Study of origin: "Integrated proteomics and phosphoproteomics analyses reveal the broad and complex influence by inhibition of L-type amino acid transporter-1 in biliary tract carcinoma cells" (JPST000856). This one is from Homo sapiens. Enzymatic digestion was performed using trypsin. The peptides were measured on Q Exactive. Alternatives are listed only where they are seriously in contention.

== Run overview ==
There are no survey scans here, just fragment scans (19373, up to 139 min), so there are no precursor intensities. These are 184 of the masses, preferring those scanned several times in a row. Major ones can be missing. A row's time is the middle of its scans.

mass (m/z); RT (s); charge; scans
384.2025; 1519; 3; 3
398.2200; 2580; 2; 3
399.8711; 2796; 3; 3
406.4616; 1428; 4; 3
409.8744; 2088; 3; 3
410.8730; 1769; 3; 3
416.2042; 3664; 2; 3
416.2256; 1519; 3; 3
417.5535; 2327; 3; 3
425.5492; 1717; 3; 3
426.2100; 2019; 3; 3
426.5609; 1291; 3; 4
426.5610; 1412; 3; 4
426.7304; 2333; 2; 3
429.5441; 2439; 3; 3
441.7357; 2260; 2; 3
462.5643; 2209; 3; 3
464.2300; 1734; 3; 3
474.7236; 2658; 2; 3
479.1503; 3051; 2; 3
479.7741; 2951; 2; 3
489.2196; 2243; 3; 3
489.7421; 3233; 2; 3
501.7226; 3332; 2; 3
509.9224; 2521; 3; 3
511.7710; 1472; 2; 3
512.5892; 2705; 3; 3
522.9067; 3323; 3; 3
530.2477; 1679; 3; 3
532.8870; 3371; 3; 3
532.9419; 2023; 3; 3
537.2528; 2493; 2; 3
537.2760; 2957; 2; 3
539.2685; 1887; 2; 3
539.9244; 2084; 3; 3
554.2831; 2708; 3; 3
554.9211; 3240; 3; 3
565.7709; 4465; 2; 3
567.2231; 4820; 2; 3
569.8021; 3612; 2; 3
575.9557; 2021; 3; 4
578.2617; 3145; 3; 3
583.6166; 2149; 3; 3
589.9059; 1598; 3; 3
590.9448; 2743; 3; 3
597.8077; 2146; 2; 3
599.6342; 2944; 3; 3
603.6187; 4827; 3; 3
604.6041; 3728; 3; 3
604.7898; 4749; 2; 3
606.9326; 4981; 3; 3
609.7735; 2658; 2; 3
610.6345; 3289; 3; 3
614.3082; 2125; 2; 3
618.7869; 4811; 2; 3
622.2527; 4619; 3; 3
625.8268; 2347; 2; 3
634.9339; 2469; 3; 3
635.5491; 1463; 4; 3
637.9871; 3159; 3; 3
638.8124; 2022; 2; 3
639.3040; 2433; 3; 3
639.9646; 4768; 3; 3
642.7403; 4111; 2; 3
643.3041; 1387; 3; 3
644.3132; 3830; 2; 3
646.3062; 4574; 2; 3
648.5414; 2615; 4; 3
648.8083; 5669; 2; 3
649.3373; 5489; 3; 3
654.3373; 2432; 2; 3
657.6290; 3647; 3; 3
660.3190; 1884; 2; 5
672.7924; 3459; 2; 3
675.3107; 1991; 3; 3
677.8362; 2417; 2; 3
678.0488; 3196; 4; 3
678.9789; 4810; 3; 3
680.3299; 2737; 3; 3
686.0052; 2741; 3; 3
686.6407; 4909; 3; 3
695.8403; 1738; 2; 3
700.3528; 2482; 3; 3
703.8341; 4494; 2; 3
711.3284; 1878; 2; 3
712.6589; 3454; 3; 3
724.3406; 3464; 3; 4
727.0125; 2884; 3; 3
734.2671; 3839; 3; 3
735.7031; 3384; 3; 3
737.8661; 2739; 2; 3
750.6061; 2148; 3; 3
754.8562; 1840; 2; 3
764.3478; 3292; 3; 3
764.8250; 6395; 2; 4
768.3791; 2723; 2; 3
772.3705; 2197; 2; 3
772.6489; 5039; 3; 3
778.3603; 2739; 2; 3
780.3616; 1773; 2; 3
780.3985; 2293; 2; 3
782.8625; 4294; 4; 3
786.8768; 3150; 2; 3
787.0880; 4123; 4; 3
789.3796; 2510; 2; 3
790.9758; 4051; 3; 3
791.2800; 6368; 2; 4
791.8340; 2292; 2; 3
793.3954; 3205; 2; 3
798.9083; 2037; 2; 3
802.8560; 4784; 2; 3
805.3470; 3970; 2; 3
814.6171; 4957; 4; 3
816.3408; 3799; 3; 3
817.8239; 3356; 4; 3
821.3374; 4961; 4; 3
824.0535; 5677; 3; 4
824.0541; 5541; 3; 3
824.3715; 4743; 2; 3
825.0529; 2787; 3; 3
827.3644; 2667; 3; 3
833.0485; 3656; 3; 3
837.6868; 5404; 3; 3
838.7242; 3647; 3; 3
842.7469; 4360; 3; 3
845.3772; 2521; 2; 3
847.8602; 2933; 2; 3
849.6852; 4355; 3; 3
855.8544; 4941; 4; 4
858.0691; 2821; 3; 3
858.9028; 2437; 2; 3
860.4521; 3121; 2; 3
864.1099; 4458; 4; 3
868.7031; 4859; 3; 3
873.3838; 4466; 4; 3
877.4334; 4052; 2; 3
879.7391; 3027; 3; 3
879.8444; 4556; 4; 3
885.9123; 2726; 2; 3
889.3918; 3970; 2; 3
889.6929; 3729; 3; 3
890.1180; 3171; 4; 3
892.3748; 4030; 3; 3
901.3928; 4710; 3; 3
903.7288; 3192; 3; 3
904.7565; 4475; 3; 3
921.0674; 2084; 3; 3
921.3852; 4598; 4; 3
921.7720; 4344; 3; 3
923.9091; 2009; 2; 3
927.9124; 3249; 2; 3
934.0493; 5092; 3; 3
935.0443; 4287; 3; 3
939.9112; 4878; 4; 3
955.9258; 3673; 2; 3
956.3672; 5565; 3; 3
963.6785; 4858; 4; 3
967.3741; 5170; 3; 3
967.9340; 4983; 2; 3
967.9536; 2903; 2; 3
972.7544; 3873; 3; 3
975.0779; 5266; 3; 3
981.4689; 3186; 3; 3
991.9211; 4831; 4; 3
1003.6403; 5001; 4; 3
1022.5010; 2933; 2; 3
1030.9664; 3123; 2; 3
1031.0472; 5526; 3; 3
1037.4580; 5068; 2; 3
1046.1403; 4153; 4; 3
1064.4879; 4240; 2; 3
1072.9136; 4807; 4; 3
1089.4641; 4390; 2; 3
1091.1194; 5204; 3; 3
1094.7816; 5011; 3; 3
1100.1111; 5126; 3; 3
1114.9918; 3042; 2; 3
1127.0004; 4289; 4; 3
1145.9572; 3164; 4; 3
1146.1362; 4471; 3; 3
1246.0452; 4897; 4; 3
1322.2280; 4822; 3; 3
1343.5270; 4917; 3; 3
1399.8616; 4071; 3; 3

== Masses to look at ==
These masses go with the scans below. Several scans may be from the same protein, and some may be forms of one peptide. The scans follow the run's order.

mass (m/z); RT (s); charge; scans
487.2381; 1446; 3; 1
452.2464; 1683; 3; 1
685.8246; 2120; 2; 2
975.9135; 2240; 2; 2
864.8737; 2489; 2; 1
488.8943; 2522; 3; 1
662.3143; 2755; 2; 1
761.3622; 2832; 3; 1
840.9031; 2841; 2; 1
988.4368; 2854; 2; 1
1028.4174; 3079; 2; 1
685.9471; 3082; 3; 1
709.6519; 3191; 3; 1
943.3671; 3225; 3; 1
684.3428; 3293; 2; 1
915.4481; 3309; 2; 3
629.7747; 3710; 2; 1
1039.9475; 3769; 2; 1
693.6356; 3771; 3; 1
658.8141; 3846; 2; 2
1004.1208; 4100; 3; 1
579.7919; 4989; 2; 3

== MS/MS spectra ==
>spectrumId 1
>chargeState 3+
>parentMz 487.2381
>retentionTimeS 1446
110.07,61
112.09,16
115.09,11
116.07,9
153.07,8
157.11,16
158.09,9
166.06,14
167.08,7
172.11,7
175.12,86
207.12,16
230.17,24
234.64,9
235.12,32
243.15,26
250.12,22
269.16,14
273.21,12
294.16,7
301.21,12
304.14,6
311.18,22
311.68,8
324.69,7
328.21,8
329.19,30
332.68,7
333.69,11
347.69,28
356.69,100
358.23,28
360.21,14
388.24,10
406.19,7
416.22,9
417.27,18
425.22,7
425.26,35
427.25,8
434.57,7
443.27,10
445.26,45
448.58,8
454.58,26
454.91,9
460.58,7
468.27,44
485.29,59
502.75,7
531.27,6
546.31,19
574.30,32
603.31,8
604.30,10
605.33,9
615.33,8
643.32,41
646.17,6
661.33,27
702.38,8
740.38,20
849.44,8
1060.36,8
Match: (tmt)-AGSES(ph)PHPGRR
Estimated confidence: 99%
From: Nck-associated protein 5-like (NCKAP5L, Q9HCH0)
Interpreted peaks:
110.07	immonium H
112.09	immonium R-NH3
157.11	y1-H2O
158.09	y1-NH3
175.12	y1
207.12	int. PH-CO
230.17	cleaved tag
234.64	y4-NH3++
235.12	int. PH
243.15	y4++
273.21	a1
301.21	b1
311.18	int. PGR
311.68	y5++
358.23	b2
360.21	y6++
388.24	y3
417.27	a3
427.25	b3-H2O
445.26	b3
454.58	parent-H3PO4+++
468.27	y4-NH3
485.29	y4
502.75	y9-H3PO4++
531.27	y10-H3PO4++
546.31	a4
574.30	b4
605.33	y5-NH3
643.32	b5-H3PO4
702.38	y6-NH3
740.38	b6-H3PO4

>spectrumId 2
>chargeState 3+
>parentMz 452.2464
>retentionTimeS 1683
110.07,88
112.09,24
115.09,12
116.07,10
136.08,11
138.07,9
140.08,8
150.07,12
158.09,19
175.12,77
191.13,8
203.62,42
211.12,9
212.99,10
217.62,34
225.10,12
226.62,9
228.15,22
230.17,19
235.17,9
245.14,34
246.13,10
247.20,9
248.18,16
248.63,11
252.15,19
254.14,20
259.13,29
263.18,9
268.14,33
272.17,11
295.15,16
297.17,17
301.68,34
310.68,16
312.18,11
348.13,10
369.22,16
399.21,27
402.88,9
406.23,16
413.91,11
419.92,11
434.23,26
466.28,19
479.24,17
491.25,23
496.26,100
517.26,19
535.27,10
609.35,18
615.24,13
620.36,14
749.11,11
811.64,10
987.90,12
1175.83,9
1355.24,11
Match: (tmt)-M(ox)GGLFSRWR
Estimated confidence: 30%
From: Endoplasmic reticulum junction formation protein lunapark (LNPK, Q9C0E8), if the peptide is right
Interpreted peaks:
112.09	immonium R-NH3
158.09	y1-NH3
175.12	y1
230.17	cleaved tag
406.23	a2
434.23	b2
491.25	b3

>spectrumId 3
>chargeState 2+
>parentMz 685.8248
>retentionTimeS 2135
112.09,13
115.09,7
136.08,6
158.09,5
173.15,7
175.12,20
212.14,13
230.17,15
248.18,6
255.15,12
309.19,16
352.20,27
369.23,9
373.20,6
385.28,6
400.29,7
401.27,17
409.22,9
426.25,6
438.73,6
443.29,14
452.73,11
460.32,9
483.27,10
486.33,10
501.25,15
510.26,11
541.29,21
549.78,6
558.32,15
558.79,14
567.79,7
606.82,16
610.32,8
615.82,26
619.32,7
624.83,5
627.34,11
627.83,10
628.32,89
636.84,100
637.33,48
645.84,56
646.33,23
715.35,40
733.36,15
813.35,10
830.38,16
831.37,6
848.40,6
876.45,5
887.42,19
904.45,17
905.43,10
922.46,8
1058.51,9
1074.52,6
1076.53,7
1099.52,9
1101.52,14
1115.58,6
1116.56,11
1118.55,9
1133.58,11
Match: (tmt)-GRDS(ph)YGGPPR
Estimated confidence: 99%
From: RNA-binding motif protein, X chromosome (RBMX, P38159) (or a close relative)
Interpreted peaks:
112.09	immonium R-NH3
136.08	immonium Y
158.09	y1-NH3
175.12	y1
230.17	cleaved tag
255.15	y2-NH3
352.20	y3-NH3
369.23	y3
409.22	y4-NH3
426.25	y4
443.29	b2
452.73	b7-H3PO4++
483.27	y5
501.25	b8-H3PO4++
541.29	b3-NH3
549.78	b9-H3PO4++
558.32	b3
627.34	b4-H3PO4
636.84	parent-H3PO4++
646.33	y6
715.35	y7-H3PO4
830.38	y8-H3PO4
904.45	b7-H3PO4

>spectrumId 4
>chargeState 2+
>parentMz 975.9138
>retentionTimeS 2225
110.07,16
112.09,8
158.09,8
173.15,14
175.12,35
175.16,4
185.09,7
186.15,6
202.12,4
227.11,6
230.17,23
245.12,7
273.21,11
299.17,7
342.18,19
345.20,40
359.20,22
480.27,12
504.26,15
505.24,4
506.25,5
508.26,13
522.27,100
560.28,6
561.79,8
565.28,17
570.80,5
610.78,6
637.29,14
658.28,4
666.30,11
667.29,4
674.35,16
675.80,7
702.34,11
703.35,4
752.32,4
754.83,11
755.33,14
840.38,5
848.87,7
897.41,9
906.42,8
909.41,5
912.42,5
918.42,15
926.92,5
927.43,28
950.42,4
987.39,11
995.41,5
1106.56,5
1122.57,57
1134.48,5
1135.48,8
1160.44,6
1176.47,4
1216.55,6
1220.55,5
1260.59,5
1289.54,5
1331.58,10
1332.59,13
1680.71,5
Match: (tmt)-DYGHSS(ph)SRDDYPSR
Estimated confidence: 35%
Other contenders: (tmt)-DYGHS(ph)SSRDDYPSR [35%]; (tmt)-DYGHSSS(ph)RDDYPSR [30%]
Too few site-determining ions to place the modification firmly.
From: RNA-binding motif protein, X chromosome (RBMX, P38159) (or a close relative)
Interpreted peaks for the first candidate:
110.07	immonium H
112.09	immonium R-NH3
158.09	y1-NH3
175.12	y1
185.09	int. PS
230.17	cleaved tag
245.12	y2-NH3
342.18	y3-NH3
345.20	b1
359.20	y3
480.27	a2
504.26	y4-H2O
505.24	y4-NH3
508.26	b2
522.27	y4
565.28	b3
637.29	y5
666.30	b10-H3PO4++
674.35	a4
702.34	b4
752.32	y6
754.83	y13-H3PO4++
755.33	y13-H3PO4++ 13C
926.92	parent-H3PO4++
1216.55	b9-H3PO4
1331.58	b10-H3PO4
1332.59	b10-H3PO4 13C

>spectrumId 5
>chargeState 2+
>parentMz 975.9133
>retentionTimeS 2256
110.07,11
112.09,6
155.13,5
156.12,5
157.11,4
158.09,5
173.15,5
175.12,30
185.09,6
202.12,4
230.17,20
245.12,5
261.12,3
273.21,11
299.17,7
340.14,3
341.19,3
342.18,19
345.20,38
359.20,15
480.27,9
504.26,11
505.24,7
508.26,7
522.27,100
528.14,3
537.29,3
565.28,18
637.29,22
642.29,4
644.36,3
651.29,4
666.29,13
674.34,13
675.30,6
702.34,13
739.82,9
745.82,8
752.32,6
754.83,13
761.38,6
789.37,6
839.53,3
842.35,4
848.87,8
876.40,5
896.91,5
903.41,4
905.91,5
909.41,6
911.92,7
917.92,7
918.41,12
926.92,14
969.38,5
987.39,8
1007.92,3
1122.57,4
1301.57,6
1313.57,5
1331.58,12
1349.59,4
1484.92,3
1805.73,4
Match: (tmt)-DYGHSSS(ph)RDDYPSR
Estimated confidence: 70%
Other contenders: (tmt)-DYGHSS(ph)SRDDYPSR [25%]
Too few site-determining ions to place the modification firmly.
From: RNA-binding motif protein, X chromosome (RBMX, P38159) (or a close relative)
Interpreted peaks for the first candidate:
110.07	immonium H
112.09	immonium R-NH3
157.11	y1-H2O
158.09	y1-NH3
175.12	y1
185.09	int. PS
230.17	cleaved tag
245.12	y2-NH3
261.12	int. YP
341.19	y3-H2O
342.18	y3-NH3
345.20	b1
359.20	y3
480.27	a2
504.26	y4-H2O
505.24	y4-NH3
508.26	b2
522.27	y4
537.29	a3
565.28	b3
637.29	y5
666.29	b10-H3PO4++
674.34	a4
702.34	b4
752.32	y6
754.83	y13-H3PO4++
761.38	a5
789.37	b5
876.40	b6
926.92	parent-H3PO4++
1331.58	b10-H3PO4

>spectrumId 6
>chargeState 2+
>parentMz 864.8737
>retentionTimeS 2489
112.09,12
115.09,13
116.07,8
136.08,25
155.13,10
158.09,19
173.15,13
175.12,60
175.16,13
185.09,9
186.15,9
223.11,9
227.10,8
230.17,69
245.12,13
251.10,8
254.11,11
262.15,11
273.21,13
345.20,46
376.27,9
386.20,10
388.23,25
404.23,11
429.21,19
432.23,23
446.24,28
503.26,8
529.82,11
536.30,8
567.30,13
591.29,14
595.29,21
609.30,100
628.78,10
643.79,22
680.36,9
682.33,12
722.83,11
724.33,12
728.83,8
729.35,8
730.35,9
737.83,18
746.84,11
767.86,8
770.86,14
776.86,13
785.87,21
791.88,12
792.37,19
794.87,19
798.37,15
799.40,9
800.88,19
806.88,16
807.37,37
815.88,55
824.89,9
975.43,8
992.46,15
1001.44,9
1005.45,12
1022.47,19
Match: (tmt)-DSYSS(ph)RDYPSSR
Estimated confidence: 85%
Other contenders: (tmt)-DSYS(ph)SRDYPSSR [10%]
Too few site-determining ions to place the modification firmly.
From: RNA-binding motif protein, X chromosome (RBMX, P38159) (or a close relative)
Interpreted peaks for the first candidate:
112.09	immonium R-NH3
136.08	immonium Y
158.09	y1-NH3
175.12	y1
185.09	int. PS
223.11	int. SY-CO
230.17	cleaved tag
245.12	y2-NH3
251.10	int. SY
262.15	y2
345.20	b1
404.23	a2
429.21	y4-NH3
432.23	b2
446.24	y4
567.30	a3
591.29	y5-H2O
595.29	b3
609.30	y5
643.79	y11-H3PO4++
682.33	b4
724.33	y6
728.83	b11-H3PO4++
815.88	parent-H3PO4++
1022.47	b7-H3PO4

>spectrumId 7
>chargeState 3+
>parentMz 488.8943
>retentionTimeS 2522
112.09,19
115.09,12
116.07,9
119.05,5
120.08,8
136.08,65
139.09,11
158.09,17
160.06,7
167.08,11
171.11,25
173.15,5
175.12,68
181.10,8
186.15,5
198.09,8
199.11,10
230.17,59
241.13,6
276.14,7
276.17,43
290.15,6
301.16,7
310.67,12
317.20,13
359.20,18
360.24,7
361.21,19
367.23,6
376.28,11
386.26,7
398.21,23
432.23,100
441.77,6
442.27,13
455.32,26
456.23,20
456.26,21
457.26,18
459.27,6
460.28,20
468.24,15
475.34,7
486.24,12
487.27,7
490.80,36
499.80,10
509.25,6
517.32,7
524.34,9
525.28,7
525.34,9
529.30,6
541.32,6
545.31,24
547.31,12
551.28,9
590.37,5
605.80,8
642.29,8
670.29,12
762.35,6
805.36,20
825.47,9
Match: (tmt)-SDLYSS(ph)GRDR
Estimated confidence: 60%
Other contenders: (tmt)-SDLYS(ph)SGRDR [40%]
Too few site-determining ions to place the modification firmly.
From: RNA-binding motif protein, X chromosome (RBMX, P38159)
Interpreted peaks for the first candidate:
112.09	immonium R-NH3
136.08	immonium Y
158.09	y1-NH3
175.12	y1
230.17	cleaved tag
290.15	y2
317.20	b1
432.23	b2
456.23	parent-H3PO4+++
468.24	y8-H3PO4++
486.24	y4-NH3
517.32	a3
545.31	b3

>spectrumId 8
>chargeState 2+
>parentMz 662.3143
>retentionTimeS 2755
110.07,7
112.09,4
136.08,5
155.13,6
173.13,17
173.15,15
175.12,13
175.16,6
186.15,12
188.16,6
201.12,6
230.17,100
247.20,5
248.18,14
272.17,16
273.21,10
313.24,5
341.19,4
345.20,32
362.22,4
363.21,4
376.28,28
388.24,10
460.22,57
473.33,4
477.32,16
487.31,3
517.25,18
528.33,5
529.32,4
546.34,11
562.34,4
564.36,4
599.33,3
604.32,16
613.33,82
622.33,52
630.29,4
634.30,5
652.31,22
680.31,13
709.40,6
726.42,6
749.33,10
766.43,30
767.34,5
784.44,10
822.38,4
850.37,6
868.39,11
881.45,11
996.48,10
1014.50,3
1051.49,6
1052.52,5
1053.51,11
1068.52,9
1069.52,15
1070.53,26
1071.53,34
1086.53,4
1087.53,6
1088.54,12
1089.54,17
Match: (tmt)-DDGYS(ph)TK(tmt)
Estimated confidence: 90%
Other contenders: (tmt)-DDGYST(ph)K(tmt) [5%]
Too few site-determining ions to place the modification firmly.
From: RNA-binding motif protein, X chromosome (RBMX, P38159) (or a close relative)
Interpreted peaks for the first candidate:
136.08	immonium Y
230.17	cleaved tag
345.20	b1
376.28	y1
460.22	b2
477.32	y2
517.25	b3
546.34	y3-H3PO4
613.33	parent-H3PO4++
652.31	a4
680.31	b4
709.40	y4-H3PO4
749.33	b5-H3PO4
766.43	y5-H3PO4
850.37	b6-H3PO4
881.45	y6-H3PO4

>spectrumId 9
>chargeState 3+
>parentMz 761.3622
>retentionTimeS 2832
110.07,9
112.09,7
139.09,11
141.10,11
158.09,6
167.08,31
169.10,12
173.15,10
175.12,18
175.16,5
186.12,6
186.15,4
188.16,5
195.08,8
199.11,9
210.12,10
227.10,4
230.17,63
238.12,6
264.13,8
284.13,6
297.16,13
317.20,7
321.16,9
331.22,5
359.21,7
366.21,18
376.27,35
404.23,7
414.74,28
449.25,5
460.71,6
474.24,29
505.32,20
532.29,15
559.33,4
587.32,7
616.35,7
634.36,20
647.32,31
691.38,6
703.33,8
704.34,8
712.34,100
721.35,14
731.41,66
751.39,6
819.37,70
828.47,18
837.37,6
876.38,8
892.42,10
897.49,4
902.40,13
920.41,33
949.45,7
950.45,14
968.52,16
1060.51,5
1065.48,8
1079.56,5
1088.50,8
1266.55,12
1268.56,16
Match: (tmt)-SSQDGDTPAQAS(ph)PPEEK(tmt)
Estimated confidence: 90%
From: Rho GTPase-activating protein 27 (ARHGAP27, Q6ZUM4)
Interpreted peaks:
141.10	int. PA-CO
169.10	int. PA
199.11	int. TP
227.10	int. PE
230.17	cleaved tag
297.16	int. PAQ
317.20	b1
366.21	y4++
376.27	y1
404.23	b2
414.74	y5++
449.25	y6-H3PO4++
505.32	y2
532.29	b3
616.35	y3-H2O
634.36	y3
647.32	b4
704.34	b5
731.41	y4
819.37	b6
828.47	y5
892.42	a7
897.49	y6-H3PO4
902.40	b7-H2O
920.41	b7
968.52	y7-H3PO4
1060.51	a9
1088.50	b9

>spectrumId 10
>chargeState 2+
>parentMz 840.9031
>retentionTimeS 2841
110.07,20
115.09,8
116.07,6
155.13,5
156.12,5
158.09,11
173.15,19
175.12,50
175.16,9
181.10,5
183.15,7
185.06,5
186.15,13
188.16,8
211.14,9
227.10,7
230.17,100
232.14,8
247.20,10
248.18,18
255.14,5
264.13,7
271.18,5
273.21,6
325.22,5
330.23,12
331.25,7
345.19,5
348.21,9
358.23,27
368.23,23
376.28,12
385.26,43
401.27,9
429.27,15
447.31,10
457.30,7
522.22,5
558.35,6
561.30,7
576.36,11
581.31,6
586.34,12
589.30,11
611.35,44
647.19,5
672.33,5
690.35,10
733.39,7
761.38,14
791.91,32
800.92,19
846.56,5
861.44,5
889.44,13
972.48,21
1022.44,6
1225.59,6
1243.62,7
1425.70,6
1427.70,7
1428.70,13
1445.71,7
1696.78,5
Match: (tmt)-QAC(cam)TAQT(ph)PEPLR
Estimated confidence: 99%
From: Ras GTPase-activating-like protein IQGAP3 (IQGAP3, Q86VI3)
Interpreted peaks:
158.09	y1-NH3
175.12	y1
183.15	int. PL-CO
211.14	int. PL
227.10	int. PE
230.17	cleaved tag
271.18	y2-NH3
330.23	a1
358.23	b1
368.23	y3-NH3
385.26	y3
401.27	a2
429.27	b2
561.30	a3
589.30	b3
611.35	y5
672.33	b4-H2O
690.35	b4
733.39	a5
761.38	b5
791.91	parent-H3PO4++
861.44	a6
889.44	b6
972.48	b7-H3PO4
1225.59	y11-H3PO4

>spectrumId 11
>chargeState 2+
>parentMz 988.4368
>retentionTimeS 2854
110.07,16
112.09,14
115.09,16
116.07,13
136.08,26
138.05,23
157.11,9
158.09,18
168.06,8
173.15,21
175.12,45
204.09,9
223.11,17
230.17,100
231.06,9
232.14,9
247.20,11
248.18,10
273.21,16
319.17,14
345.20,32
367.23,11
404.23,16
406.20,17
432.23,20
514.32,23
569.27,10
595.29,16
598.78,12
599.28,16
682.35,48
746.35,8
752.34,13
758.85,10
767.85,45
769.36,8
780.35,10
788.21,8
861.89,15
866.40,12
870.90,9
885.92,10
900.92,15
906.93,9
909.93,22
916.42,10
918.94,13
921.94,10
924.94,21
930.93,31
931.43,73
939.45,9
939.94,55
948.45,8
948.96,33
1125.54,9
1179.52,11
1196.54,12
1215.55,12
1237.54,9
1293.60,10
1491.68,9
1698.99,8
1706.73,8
Match: (tmt)-DSYSSSRS(ph)DLYSSGR
Estimated confidence: 75%
Other contenders: (tmt)-DSYSSS(ph)RSDLYSSGR [15%]; (tmt)-DSYS(ph)SSRSDLYSSGR [5%]
Too few site-determining ions to place the modification firmly.
From: RNA-binding motif protein, X chromosome (RBMX, P38159)
Interpreted peaks for the first candidate:
112.09	immonium R-NH3
136.08	immonium Y
157.11	y1-H2O
158.09	y1-NH3
175.12	y1
230.17	cleaved tag
232.14	y2
319.17	y3
345.20	b1
404.23	a2
406.20	y4
432.23	b2
569.27	y5
595.29	b3
598.78	b9-H3PO4++
599.28	b9-H3PO4++ 13C
682.35	y6
769.36	b5
780.35	y7-NH3
866.40	y8-H3PO4
939.45	parent-H3PO4++
1196.54	b9-H3PO4

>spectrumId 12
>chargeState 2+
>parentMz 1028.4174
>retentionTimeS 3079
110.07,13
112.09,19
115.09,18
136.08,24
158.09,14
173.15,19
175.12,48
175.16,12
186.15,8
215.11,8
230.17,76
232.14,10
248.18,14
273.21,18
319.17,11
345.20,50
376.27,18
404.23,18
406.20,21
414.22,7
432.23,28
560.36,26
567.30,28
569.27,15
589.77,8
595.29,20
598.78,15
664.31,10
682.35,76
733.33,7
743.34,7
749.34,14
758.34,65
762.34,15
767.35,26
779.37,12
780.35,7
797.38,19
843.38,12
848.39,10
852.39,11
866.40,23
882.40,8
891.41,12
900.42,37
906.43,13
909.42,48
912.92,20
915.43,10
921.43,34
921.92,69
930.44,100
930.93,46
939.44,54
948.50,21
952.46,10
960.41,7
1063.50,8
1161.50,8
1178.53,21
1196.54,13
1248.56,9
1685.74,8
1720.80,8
Match: (tmt)-DSYS(ph)SSRS(ph)DLYSSGR
Estimated confidence: 65%
Other contenders: (tmt)-DSYSS(ph)SRS(ph)DLYSSGR [20%]; (tmt)-DSYSSS(ph)RS(ph)DLYSSGR [10%]
Too few site-determining ions to place the modification firmly.
From: RNA-binding motif protein, X chromosome (RBMX, P38159)
Interpreted peaks for the first candidate:
112.09	immonium R-NH3
136.08	immonium Y
158.09	y1-NH3
175.12	y1
215.11	y2-NH3
230.17	cleaved tag
232.14	y2
319.17	y3
345.20	b1
404.23	a2
406.20	y4
414.22	b2-H2O
432.23	b2
567.30	a3
569.27	y5
595.29	b3
664.31	b4-H3PO4
682.35	y6
779.37	y7-H2O
780.35	y7-NH3
797.38	y7
866.40	y8-H3PO4

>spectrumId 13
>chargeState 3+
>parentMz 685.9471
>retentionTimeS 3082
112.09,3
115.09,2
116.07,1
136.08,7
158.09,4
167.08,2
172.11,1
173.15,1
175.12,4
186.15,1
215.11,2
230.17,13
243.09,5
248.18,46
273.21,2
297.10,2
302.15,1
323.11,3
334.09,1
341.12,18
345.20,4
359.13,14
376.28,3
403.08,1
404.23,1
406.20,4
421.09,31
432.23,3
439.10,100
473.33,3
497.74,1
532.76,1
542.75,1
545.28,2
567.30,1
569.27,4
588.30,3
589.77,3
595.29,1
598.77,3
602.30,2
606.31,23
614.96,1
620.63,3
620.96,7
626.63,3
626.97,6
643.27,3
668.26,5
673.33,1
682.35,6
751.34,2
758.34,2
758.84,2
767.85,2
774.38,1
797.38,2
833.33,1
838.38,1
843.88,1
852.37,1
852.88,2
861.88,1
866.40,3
Match: (tmt)-DSYS(ph)SSRS(ph)DLYSSGR
Estimated confidence: 40%
Other contenders: (tmt)-DSYSS(ph)SRS(ph)DLYSSGR [30%]; (tmt)-DSYSSS(ph)RS(ph)DLYSSGR [15%]
Too few site-determining ions to place the modification firmly.
From: RNA-binding motif protein, X chromosome (RBMX, P38159)
Interpreted peaks for the first candidate:
112.09	immonium R-NH3
136.08	immonium Y
158.09	y1-NH3
175.12	y1
215.11	y2-NH3
230.17	cleaved tag
302.15	y3-NH3
345.20	b1
404.23	a2
406.20	y4
432.23	b2
497.74	b7-H3PO4++
567.30	a3
569.27	y5
595.29	b3
682.35	y6
751.34	b5-H3PO4
797.38	y7
838.38	b6-H3PO4
866.40	y8-H3PO4

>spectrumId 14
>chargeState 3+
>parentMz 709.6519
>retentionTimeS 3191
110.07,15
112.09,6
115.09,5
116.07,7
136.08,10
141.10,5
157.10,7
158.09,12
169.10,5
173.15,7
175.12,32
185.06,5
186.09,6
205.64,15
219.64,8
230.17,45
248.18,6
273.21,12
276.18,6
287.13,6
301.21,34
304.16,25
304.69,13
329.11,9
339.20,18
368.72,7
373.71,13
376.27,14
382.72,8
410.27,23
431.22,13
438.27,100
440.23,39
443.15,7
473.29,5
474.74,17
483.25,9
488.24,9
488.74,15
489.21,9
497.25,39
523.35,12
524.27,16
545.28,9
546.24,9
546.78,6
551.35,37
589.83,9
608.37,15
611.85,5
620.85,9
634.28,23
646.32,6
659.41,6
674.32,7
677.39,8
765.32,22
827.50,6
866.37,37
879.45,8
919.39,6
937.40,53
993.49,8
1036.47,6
Match: (tmt)-AHLGS(ph)SDNVATMSNEER
Estimated confidence: 85%
Other contenders: (tmt)-AHLGSS(ph)DNVATMSNEER [10%]
Too few site-determining ions to place the modification firmly.
From: Soluble lamin-associated protein of 75 kDa (FAM169A, Q9Y6X4)
Interpreted peaks for the first candidate:
110.07	immonium H
112.09	immonium R-NH3
158.09	y1-NH3
175.12	y1
219.64	b2++
230.17	cleaved tag
273.21	a1
276.18	b3++
287.13	y2-NH3
301.21	b1
304.16	y2
304.69	b4++
339.20	b5-H3PO4++
382.72	b6-H3PO4++
410.27	a2
438.27	b2
440.23	b7-H3PO4++
489.21	b7++
497.25	b8-H3PO4++
523.35	a3
546.24	b8++
546.78	b9-H3PO4++
551.35	b3
608.37	b4
634.28	y5
677.39	b5-H3PO4
765.32	y6
866.37	y7
879.45	b7-H3PO4
919.39	y8-H2O
937.40	y8
993.49	b8-H3PO4
1036.47	y9

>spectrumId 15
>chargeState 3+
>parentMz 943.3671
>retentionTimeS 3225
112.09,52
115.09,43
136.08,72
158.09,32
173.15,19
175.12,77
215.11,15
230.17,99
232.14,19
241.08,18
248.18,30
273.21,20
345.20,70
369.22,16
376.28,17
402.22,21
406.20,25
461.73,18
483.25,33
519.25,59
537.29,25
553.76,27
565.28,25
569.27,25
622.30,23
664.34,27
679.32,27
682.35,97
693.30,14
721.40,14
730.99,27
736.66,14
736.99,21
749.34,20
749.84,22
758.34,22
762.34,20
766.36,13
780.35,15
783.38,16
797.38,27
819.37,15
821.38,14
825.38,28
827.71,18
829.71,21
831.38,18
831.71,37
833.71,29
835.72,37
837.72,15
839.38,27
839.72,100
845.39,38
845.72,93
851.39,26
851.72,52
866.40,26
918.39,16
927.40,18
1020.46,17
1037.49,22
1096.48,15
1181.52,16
Match: (tmt)-DGYGGSRDSYS(ph)S(ph)SRS(ph)DLYSSGR
Estimated confidence: 20%
Other contenders: (tmt)-DGYGGSRDS(ph)YS(ph)S(ph)SRSDLYSSGR [20%]; (tmt)-DGYGGSRDSY(ph)S(ph)SSRS(ph)DLYSSGR [15%]; (tmt)-DGYGGSRDSY(ph)SS(ph)SRS(ph)DLYSSGR [15%]
Too few site-determining ions to place the modification firmly.
From: RNA-binding motif protein, X chromosome (RBMX, P38159), if the peptide is right
Interpreted peaks for the first candidate:
112.09	immonium R-NH3
136.08	immonium Y
158.09	y1-NH3
175.12	y1
215.11	y2-NH3
230.17	cleaved tag
232.14	y2
345.20	b1
402.22	b2
406.20	y4
461.73	b7++
519.25	b8++
537.29	a3
553.76	b9-H2O++
565.28	b3
569.27	y5
622.30	b4
664.34	y6-H2O
679.32	b5
682.35	y6
766.36	b6
780.35	y7-NH3
797.38	y7
866.40	y8-H3PO4
1020.46	b8-NH3
1037.49	b8

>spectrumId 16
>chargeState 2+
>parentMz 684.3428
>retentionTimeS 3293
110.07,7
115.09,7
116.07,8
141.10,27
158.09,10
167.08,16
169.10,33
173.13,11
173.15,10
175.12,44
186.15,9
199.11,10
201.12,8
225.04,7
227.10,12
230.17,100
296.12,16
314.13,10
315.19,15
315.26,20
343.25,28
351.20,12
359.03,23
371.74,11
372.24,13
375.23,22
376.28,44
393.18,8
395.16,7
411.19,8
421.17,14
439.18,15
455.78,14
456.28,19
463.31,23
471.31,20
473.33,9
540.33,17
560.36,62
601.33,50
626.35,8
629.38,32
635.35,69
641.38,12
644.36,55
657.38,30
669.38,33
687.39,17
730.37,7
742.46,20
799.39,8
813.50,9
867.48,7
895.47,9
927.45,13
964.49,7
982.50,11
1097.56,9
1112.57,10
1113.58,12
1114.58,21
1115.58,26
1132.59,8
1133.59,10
Match: (tmt)-LQS(ph)EPESIR
Estimated confidence: 99%
From: Clathrin light chain A (CLTA, P09496)
Interpreted peaks:
158.09	y1-NH3
175.12	y1
230.17	cleaved tag
296.12	int. PES-H2O
314.13	int. PES
315.26	a1
343.25	b1
375.23	y3
471.31	b2
540.33	b3-H3PO4
601.33	y5
635.35	parent-H3PO4++
669.38	b4-H3PO4
730.37	y6
799.39	y7-H3PO4
895.47	b6-H3PO4
927.45	y8-H3PO4
982.50	b7-H3PO4

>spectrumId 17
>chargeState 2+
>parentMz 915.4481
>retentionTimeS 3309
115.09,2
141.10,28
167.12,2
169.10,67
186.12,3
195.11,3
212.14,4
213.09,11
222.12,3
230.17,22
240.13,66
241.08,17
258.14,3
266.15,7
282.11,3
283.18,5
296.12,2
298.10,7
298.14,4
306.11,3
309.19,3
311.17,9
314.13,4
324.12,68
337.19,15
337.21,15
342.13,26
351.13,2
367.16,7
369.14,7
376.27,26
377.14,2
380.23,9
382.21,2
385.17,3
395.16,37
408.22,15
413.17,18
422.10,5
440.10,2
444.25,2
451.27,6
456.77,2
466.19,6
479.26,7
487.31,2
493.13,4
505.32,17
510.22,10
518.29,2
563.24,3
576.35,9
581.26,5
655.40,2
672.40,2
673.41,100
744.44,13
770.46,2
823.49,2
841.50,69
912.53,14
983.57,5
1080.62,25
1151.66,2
Match: (ac)-S(ph)ETAPAAPAAPAPAEK(tmt)
Estimated confidence: 85%
Other contenders: (ac)-SET(ph)APAAPAAPAPAEK(tmt) [10%]
Too few site-determining ions to place the modification firmly.
From: Histone H1.4 (H1-4, P10412)
Interpreted peaks for the first candidate:
141.10	int. AP-CO
169.10	int. AP
230.17	cleaved tag
240.13	int. APA
241.08	b2-H3PO4
266.15	int. PAP
298.14	int. PAE
311.17	int. APAA
337.19	int. PAAP
342.13	b3-H3PO4
376.27	y1
408.22	int. PAAPA
413.17	b4-H3PO4
422.10	b3-H2O
440.10	b3
479.26	int. PAAPAA
487.31	y2-H2O
493.13	b4-H2O
505.32	y2
510.22	b5-H3PO4
576.35	y3
581.26	b6-H3PO4
655.40	y4-H2O
673.41	y4
744.44	y5
823.49	y6-H2O
841.50	y6
912.53	y7
983.57	y8
1080.62	y9
1151.66	y10

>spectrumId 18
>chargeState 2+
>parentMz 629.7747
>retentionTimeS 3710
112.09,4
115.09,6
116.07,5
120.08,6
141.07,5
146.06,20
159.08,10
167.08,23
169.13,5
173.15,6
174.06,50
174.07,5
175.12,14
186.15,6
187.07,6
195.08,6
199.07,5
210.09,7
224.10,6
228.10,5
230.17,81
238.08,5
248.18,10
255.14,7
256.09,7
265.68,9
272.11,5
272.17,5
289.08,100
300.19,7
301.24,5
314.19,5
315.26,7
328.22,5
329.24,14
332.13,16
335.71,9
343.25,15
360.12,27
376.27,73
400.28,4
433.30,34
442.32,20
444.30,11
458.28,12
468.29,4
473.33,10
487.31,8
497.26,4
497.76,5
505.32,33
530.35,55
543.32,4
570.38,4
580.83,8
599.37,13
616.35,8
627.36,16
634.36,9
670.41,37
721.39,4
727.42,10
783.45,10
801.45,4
Match: (ac)-MDAMAS(ph)PGK(tmt)
Estimated confidence: 99%
From: Importin subunit alpha-6 (KPNA5, O15131)
Interpreted peaks:
146.06	a1
159.08	int. DA-CO
174.06	b1
187.07	int. DA
230.17	cleaved tag
289.08	b2
300.19	y4-H3PO4++
332.13	a3
335.71	y5-H3PO4++
360.12	b3
376.27	y1
433.30	y2
530.35	y3
599.37	y4-H3PO4
670.41	y5-H3PO4
801.45	y6-H3PO4

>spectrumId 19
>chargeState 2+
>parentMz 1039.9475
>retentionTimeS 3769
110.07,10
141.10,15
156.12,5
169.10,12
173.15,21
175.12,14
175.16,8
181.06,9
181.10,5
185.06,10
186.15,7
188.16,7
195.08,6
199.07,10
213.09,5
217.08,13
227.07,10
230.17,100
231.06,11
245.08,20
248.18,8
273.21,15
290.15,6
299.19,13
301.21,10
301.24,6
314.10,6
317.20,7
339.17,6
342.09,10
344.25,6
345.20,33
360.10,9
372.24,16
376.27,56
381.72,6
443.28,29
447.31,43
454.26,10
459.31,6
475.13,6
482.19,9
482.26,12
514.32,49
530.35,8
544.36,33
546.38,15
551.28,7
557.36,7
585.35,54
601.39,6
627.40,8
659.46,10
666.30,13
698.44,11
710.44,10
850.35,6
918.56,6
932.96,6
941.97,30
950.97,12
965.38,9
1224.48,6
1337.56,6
Match: (tmt)-DHS(ph)DS(ph)DDQMLVAK(tmt)
Estimated confidence: 99%
From: G patch domain-containing protein 2 (GPATCH2, Q9NW75)
Interpreted peaks:
110.07	immonium H
230.17	cleaved tag
317.20	a1
345.20	b1
376.27	y1
447.31	y2
454.26	a2
482.26	b2
546.38	y3
551.28	b3-H3PO4
659.46	y4
666.30	b4-H3PO4
918.56	y6

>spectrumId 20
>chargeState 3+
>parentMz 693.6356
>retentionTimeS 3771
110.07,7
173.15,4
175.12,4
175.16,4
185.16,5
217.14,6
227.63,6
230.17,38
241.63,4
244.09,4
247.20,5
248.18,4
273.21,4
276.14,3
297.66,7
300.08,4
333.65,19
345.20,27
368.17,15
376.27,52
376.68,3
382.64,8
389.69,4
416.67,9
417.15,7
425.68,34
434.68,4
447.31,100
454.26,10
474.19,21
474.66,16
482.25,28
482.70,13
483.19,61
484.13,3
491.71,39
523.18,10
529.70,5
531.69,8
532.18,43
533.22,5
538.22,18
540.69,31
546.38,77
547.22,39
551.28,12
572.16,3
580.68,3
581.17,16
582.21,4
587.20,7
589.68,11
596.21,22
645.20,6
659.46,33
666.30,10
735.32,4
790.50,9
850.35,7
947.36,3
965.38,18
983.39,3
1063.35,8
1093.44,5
The same neutral mass as scan 19, in a different charge state and at about the same time. Recurring here: that scan's b1, b2, y1, y2, y3 and y4.
Match: (tmt)-DHS(ph)DS(ph)DDQMLVAK(tmt)
Estimated confidence: 99%
From: G patch domain-containing protein 2 (GPATCH2, Q9NW75)
Interpreted peaks:
110.07	immonium H
230.17	cleaved tag
241.63	b2++
244.09	int. DQ
276.14	b3-H3PO4++
333.65	b4-H3PO4++
345.20	b1
376.27	y1
382.64	b4++
417.15	b5-H3PO4++
447.31	y2
454.26	a2
474.66	b6-H3PO4++
482.25	b2
532.18	b7-H3PO4++
546.38	y3
551.28	b3-H3PO4
572.16	b7-H2O++
581.17	b7++
596.21	b8-H3PO4++
645.20	b8++
659.46	y4
666.30	b4-H3PO4
790.50	y5
1063.35	b7-H3PO4

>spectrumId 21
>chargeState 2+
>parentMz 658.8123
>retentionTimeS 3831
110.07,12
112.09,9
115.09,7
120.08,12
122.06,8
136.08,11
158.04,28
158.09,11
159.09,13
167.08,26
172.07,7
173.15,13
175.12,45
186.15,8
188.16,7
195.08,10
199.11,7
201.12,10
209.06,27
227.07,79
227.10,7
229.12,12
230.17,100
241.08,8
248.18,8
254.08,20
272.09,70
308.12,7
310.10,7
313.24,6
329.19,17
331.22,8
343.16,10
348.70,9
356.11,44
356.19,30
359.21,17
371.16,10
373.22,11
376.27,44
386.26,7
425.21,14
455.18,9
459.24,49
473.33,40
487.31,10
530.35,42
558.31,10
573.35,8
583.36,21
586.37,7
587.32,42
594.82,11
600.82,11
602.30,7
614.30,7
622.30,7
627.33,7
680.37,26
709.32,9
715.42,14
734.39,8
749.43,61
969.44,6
Match: (tmt)-ELDFSS(ph)PGR
Estimated confidence: 60%
Other contenders: (tmt)-ELDFS(ph)SPGR [25%]
Too few site-determining ions to place the modification firmly.
From: C2 domain-containing protein 3 (C2CD3, Q4AC94)
Interpreted peaks for the first candidate:
112.09	immonium R-NH3
120.08	immonium F
158.09	y1-NH3
175.12	y1
230.17	cleaved tag
329.19	y3
331.22	a1
359.21	b1
587.32	b3
734.39	b4

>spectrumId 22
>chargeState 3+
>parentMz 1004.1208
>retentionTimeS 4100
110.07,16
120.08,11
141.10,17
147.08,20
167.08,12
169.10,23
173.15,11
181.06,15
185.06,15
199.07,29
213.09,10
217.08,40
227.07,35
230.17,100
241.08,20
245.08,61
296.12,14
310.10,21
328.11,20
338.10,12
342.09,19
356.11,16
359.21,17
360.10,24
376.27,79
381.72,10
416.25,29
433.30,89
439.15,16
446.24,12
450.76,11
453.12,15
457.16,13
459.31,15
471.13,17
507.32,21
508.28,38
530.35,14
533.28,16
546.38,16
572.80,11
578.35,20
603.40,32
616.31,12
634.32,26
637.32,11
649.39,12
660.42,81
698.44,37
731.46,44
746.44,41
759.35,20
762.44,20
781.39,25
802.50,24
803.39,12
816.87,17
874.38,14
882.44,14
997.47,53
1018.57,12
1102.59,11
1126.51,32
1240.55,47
Match: (tmt)-ESSTFTDENPSET(ph)EESEAAGGIGK(tmt)
Estimated confidence: 45%
Other contenders: (tmt)-ESSTFTDENPS(ph)ETEESEAAGGIGK(tmt) [45%]; (tmt)-ESSTFTDENPSETEES(ph)EAAGGIGK(tmt) [5%]
Too few site-determining ions to place the modification firmly.
From: Isoform 3 of Ligand-dependent corepressor (LCOR, Q96JN0-3)
Interpreted peaks for the first candidate:
120.08	immonium F
230.17	cleaved tag
359.21	b1
376.27	y1
433.30	y2
446.24	b2
533.28	b3
546.38	y3
603.40	y4
616.31	b4-H2O
634.32	b4
660.42	y5
731.46	y6
781.39	b5
802.50	y7
882.44	b6
997.47	b7
1018.57	y9
1126.51	b8
1240.55	b9

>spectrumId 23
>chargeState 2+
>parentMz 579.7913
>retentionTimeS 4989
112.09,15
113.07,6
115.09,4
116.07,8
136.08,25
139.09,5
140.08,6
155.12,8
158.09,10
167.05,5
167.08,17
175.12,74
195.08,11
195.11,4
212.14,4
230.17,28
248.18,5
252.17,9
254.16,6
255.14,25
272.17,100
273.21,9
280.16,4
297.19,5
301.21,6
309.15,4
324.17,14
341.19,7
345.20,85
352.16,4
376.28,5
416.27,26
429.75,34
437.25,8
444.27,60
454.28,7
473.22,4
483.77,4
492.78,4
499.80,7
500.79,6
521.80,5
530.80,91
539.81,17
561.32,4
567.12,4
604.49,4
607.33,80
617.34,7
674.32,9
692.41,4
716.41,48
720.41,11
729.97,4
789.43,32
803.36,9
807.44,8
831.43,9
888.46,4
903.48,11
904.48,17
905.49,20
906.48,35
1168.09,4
Match: (tmt)-DVYLS(ph)PR
Estimated confidence: 99%
From: RNA-binding motif protein, X chromosome (RBMX, P38159) (or a close relative)
Interpreted peaks:
112.09	immonium R-NH3
136.08	immonium Y
158.09	y1-NH3
175.12	y1
230.17	cleaved tag
254.16	y2-H2O
255.14	y2-NH3
272.17	y2
341.19	y3-H3PO4
345.20	b1
416.27	a2
444.27	b2
454.28	y4-H3PO4
530.80	parent-H3PO4++
607.33	b3
617.34	y5-H3PO4
692.41	a4
716.41	y6-H3PO4
720.41	b4
789.43	b5-H3PO4

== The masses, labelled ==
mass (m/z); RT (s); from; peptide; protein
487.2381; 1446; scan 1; (tmt)-AGSES(ph)PHPGRR; NCKAP5L
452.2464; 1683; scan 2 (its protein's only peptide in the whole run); (tmt)-M(ox)GGLFSRWR (only a guess); LNPK, if the peptide is right (rests on one peptide)
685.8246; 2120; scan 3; (tmt)-GRDS(ph)YGGPPR; RBMX (or a close relative)
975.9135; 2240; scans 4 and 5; (tmt)-DYGHSSS(ph)RDDYPSR (site uncertain); RBMX (or a close relative)
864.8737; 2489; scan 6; (tmt)-DSYSS(ph)RDYPSSR (site uncertain); RBMX (or a close relative)
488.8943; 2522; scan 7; (tmt)-SDLYSS(ph)GRDR (site uncertain); RBMX
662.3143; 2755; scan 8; (tmt)-DDGYS(ph)TK(tmt) (site uncertain); RBMX (or a close relative)
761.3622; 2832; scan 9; (tmt)-SSQDGDTPAQAS(ph)PPEEK(tmt); ARHGAP27
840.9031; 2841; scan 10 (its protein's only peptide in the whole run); (tmt)-QAC(cam)TAQT(ph)PEPLR; IQGAP3 (rests on one peptide)
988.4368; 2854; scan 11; (tmt)-DSYSSSRS(ph)DLYSSGR (site uncertain); RBMX
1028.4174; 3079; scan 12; (tmt)-DSYS(ph)SSRS(ph)DLYSSGR (site uncertain); RBMX
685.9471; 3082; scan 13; (tmt)-DSYS(ph)SSRS(ph)DLYSSGR (site uncertain); RBMX
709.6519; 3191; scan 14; (tmt)-AHLGS(ph)SDNVATMSNEER (site uncertain); FAM169A
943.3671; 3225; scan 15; (tmt)-DGYGGSRDSYS(ph)S(ph)SRS(ph)DLYSSGR (only a guess); RBMX, if the peptide is right
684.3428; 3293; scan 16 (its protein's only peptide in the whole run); (tmt)-LQS(ph)EPESIR; CLTA (rests on one peptide)
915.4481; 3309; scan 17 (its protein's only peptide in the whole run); (ac)-S(ph)ETAPAAPAAPAPAEK(tmt) (site uncertain); H1-4 (rests on one peptide)
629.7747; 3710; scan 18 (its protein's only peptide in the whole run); (ac)-MDAMAS(ph)PGK(tmt); KPNA5 (rests on one peptide)
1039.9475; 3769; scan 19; (tmt)-DHS(ph)DS(ph)DDQMLVAK(tmt); GPATCH2
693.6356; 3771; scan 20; (tmt)-DHS(ph)DS(ph)DDQMLVAK(tmt); GPATCH2
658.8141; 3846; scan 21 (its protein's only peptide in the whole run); (tmt)-ELDFSS(ph)PGR (site uncertain); C2CD3 (rests on one peptide)
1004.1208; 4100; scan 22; (tmt)-ESSTFTDENPSET(ph)EESEAAGGIGK(tmt) (site uncertain); LCOR
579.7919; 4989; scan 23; (tmt)-DVYLS(ph)PR; RBMX (or a close relative)

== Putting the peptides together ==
- Scans 3, 4, 5, 6, 7, 8, 11, 12, 13 and 23: 7 peptides of RNA-binding motif protein, X chromosome (RBMX, P38159). These scans cover residues 186-195, 204-229, 245-258 and 325-341 of its 391 residues. 5 of the peptides could also come from a close relative. Scan 15 may belong here too.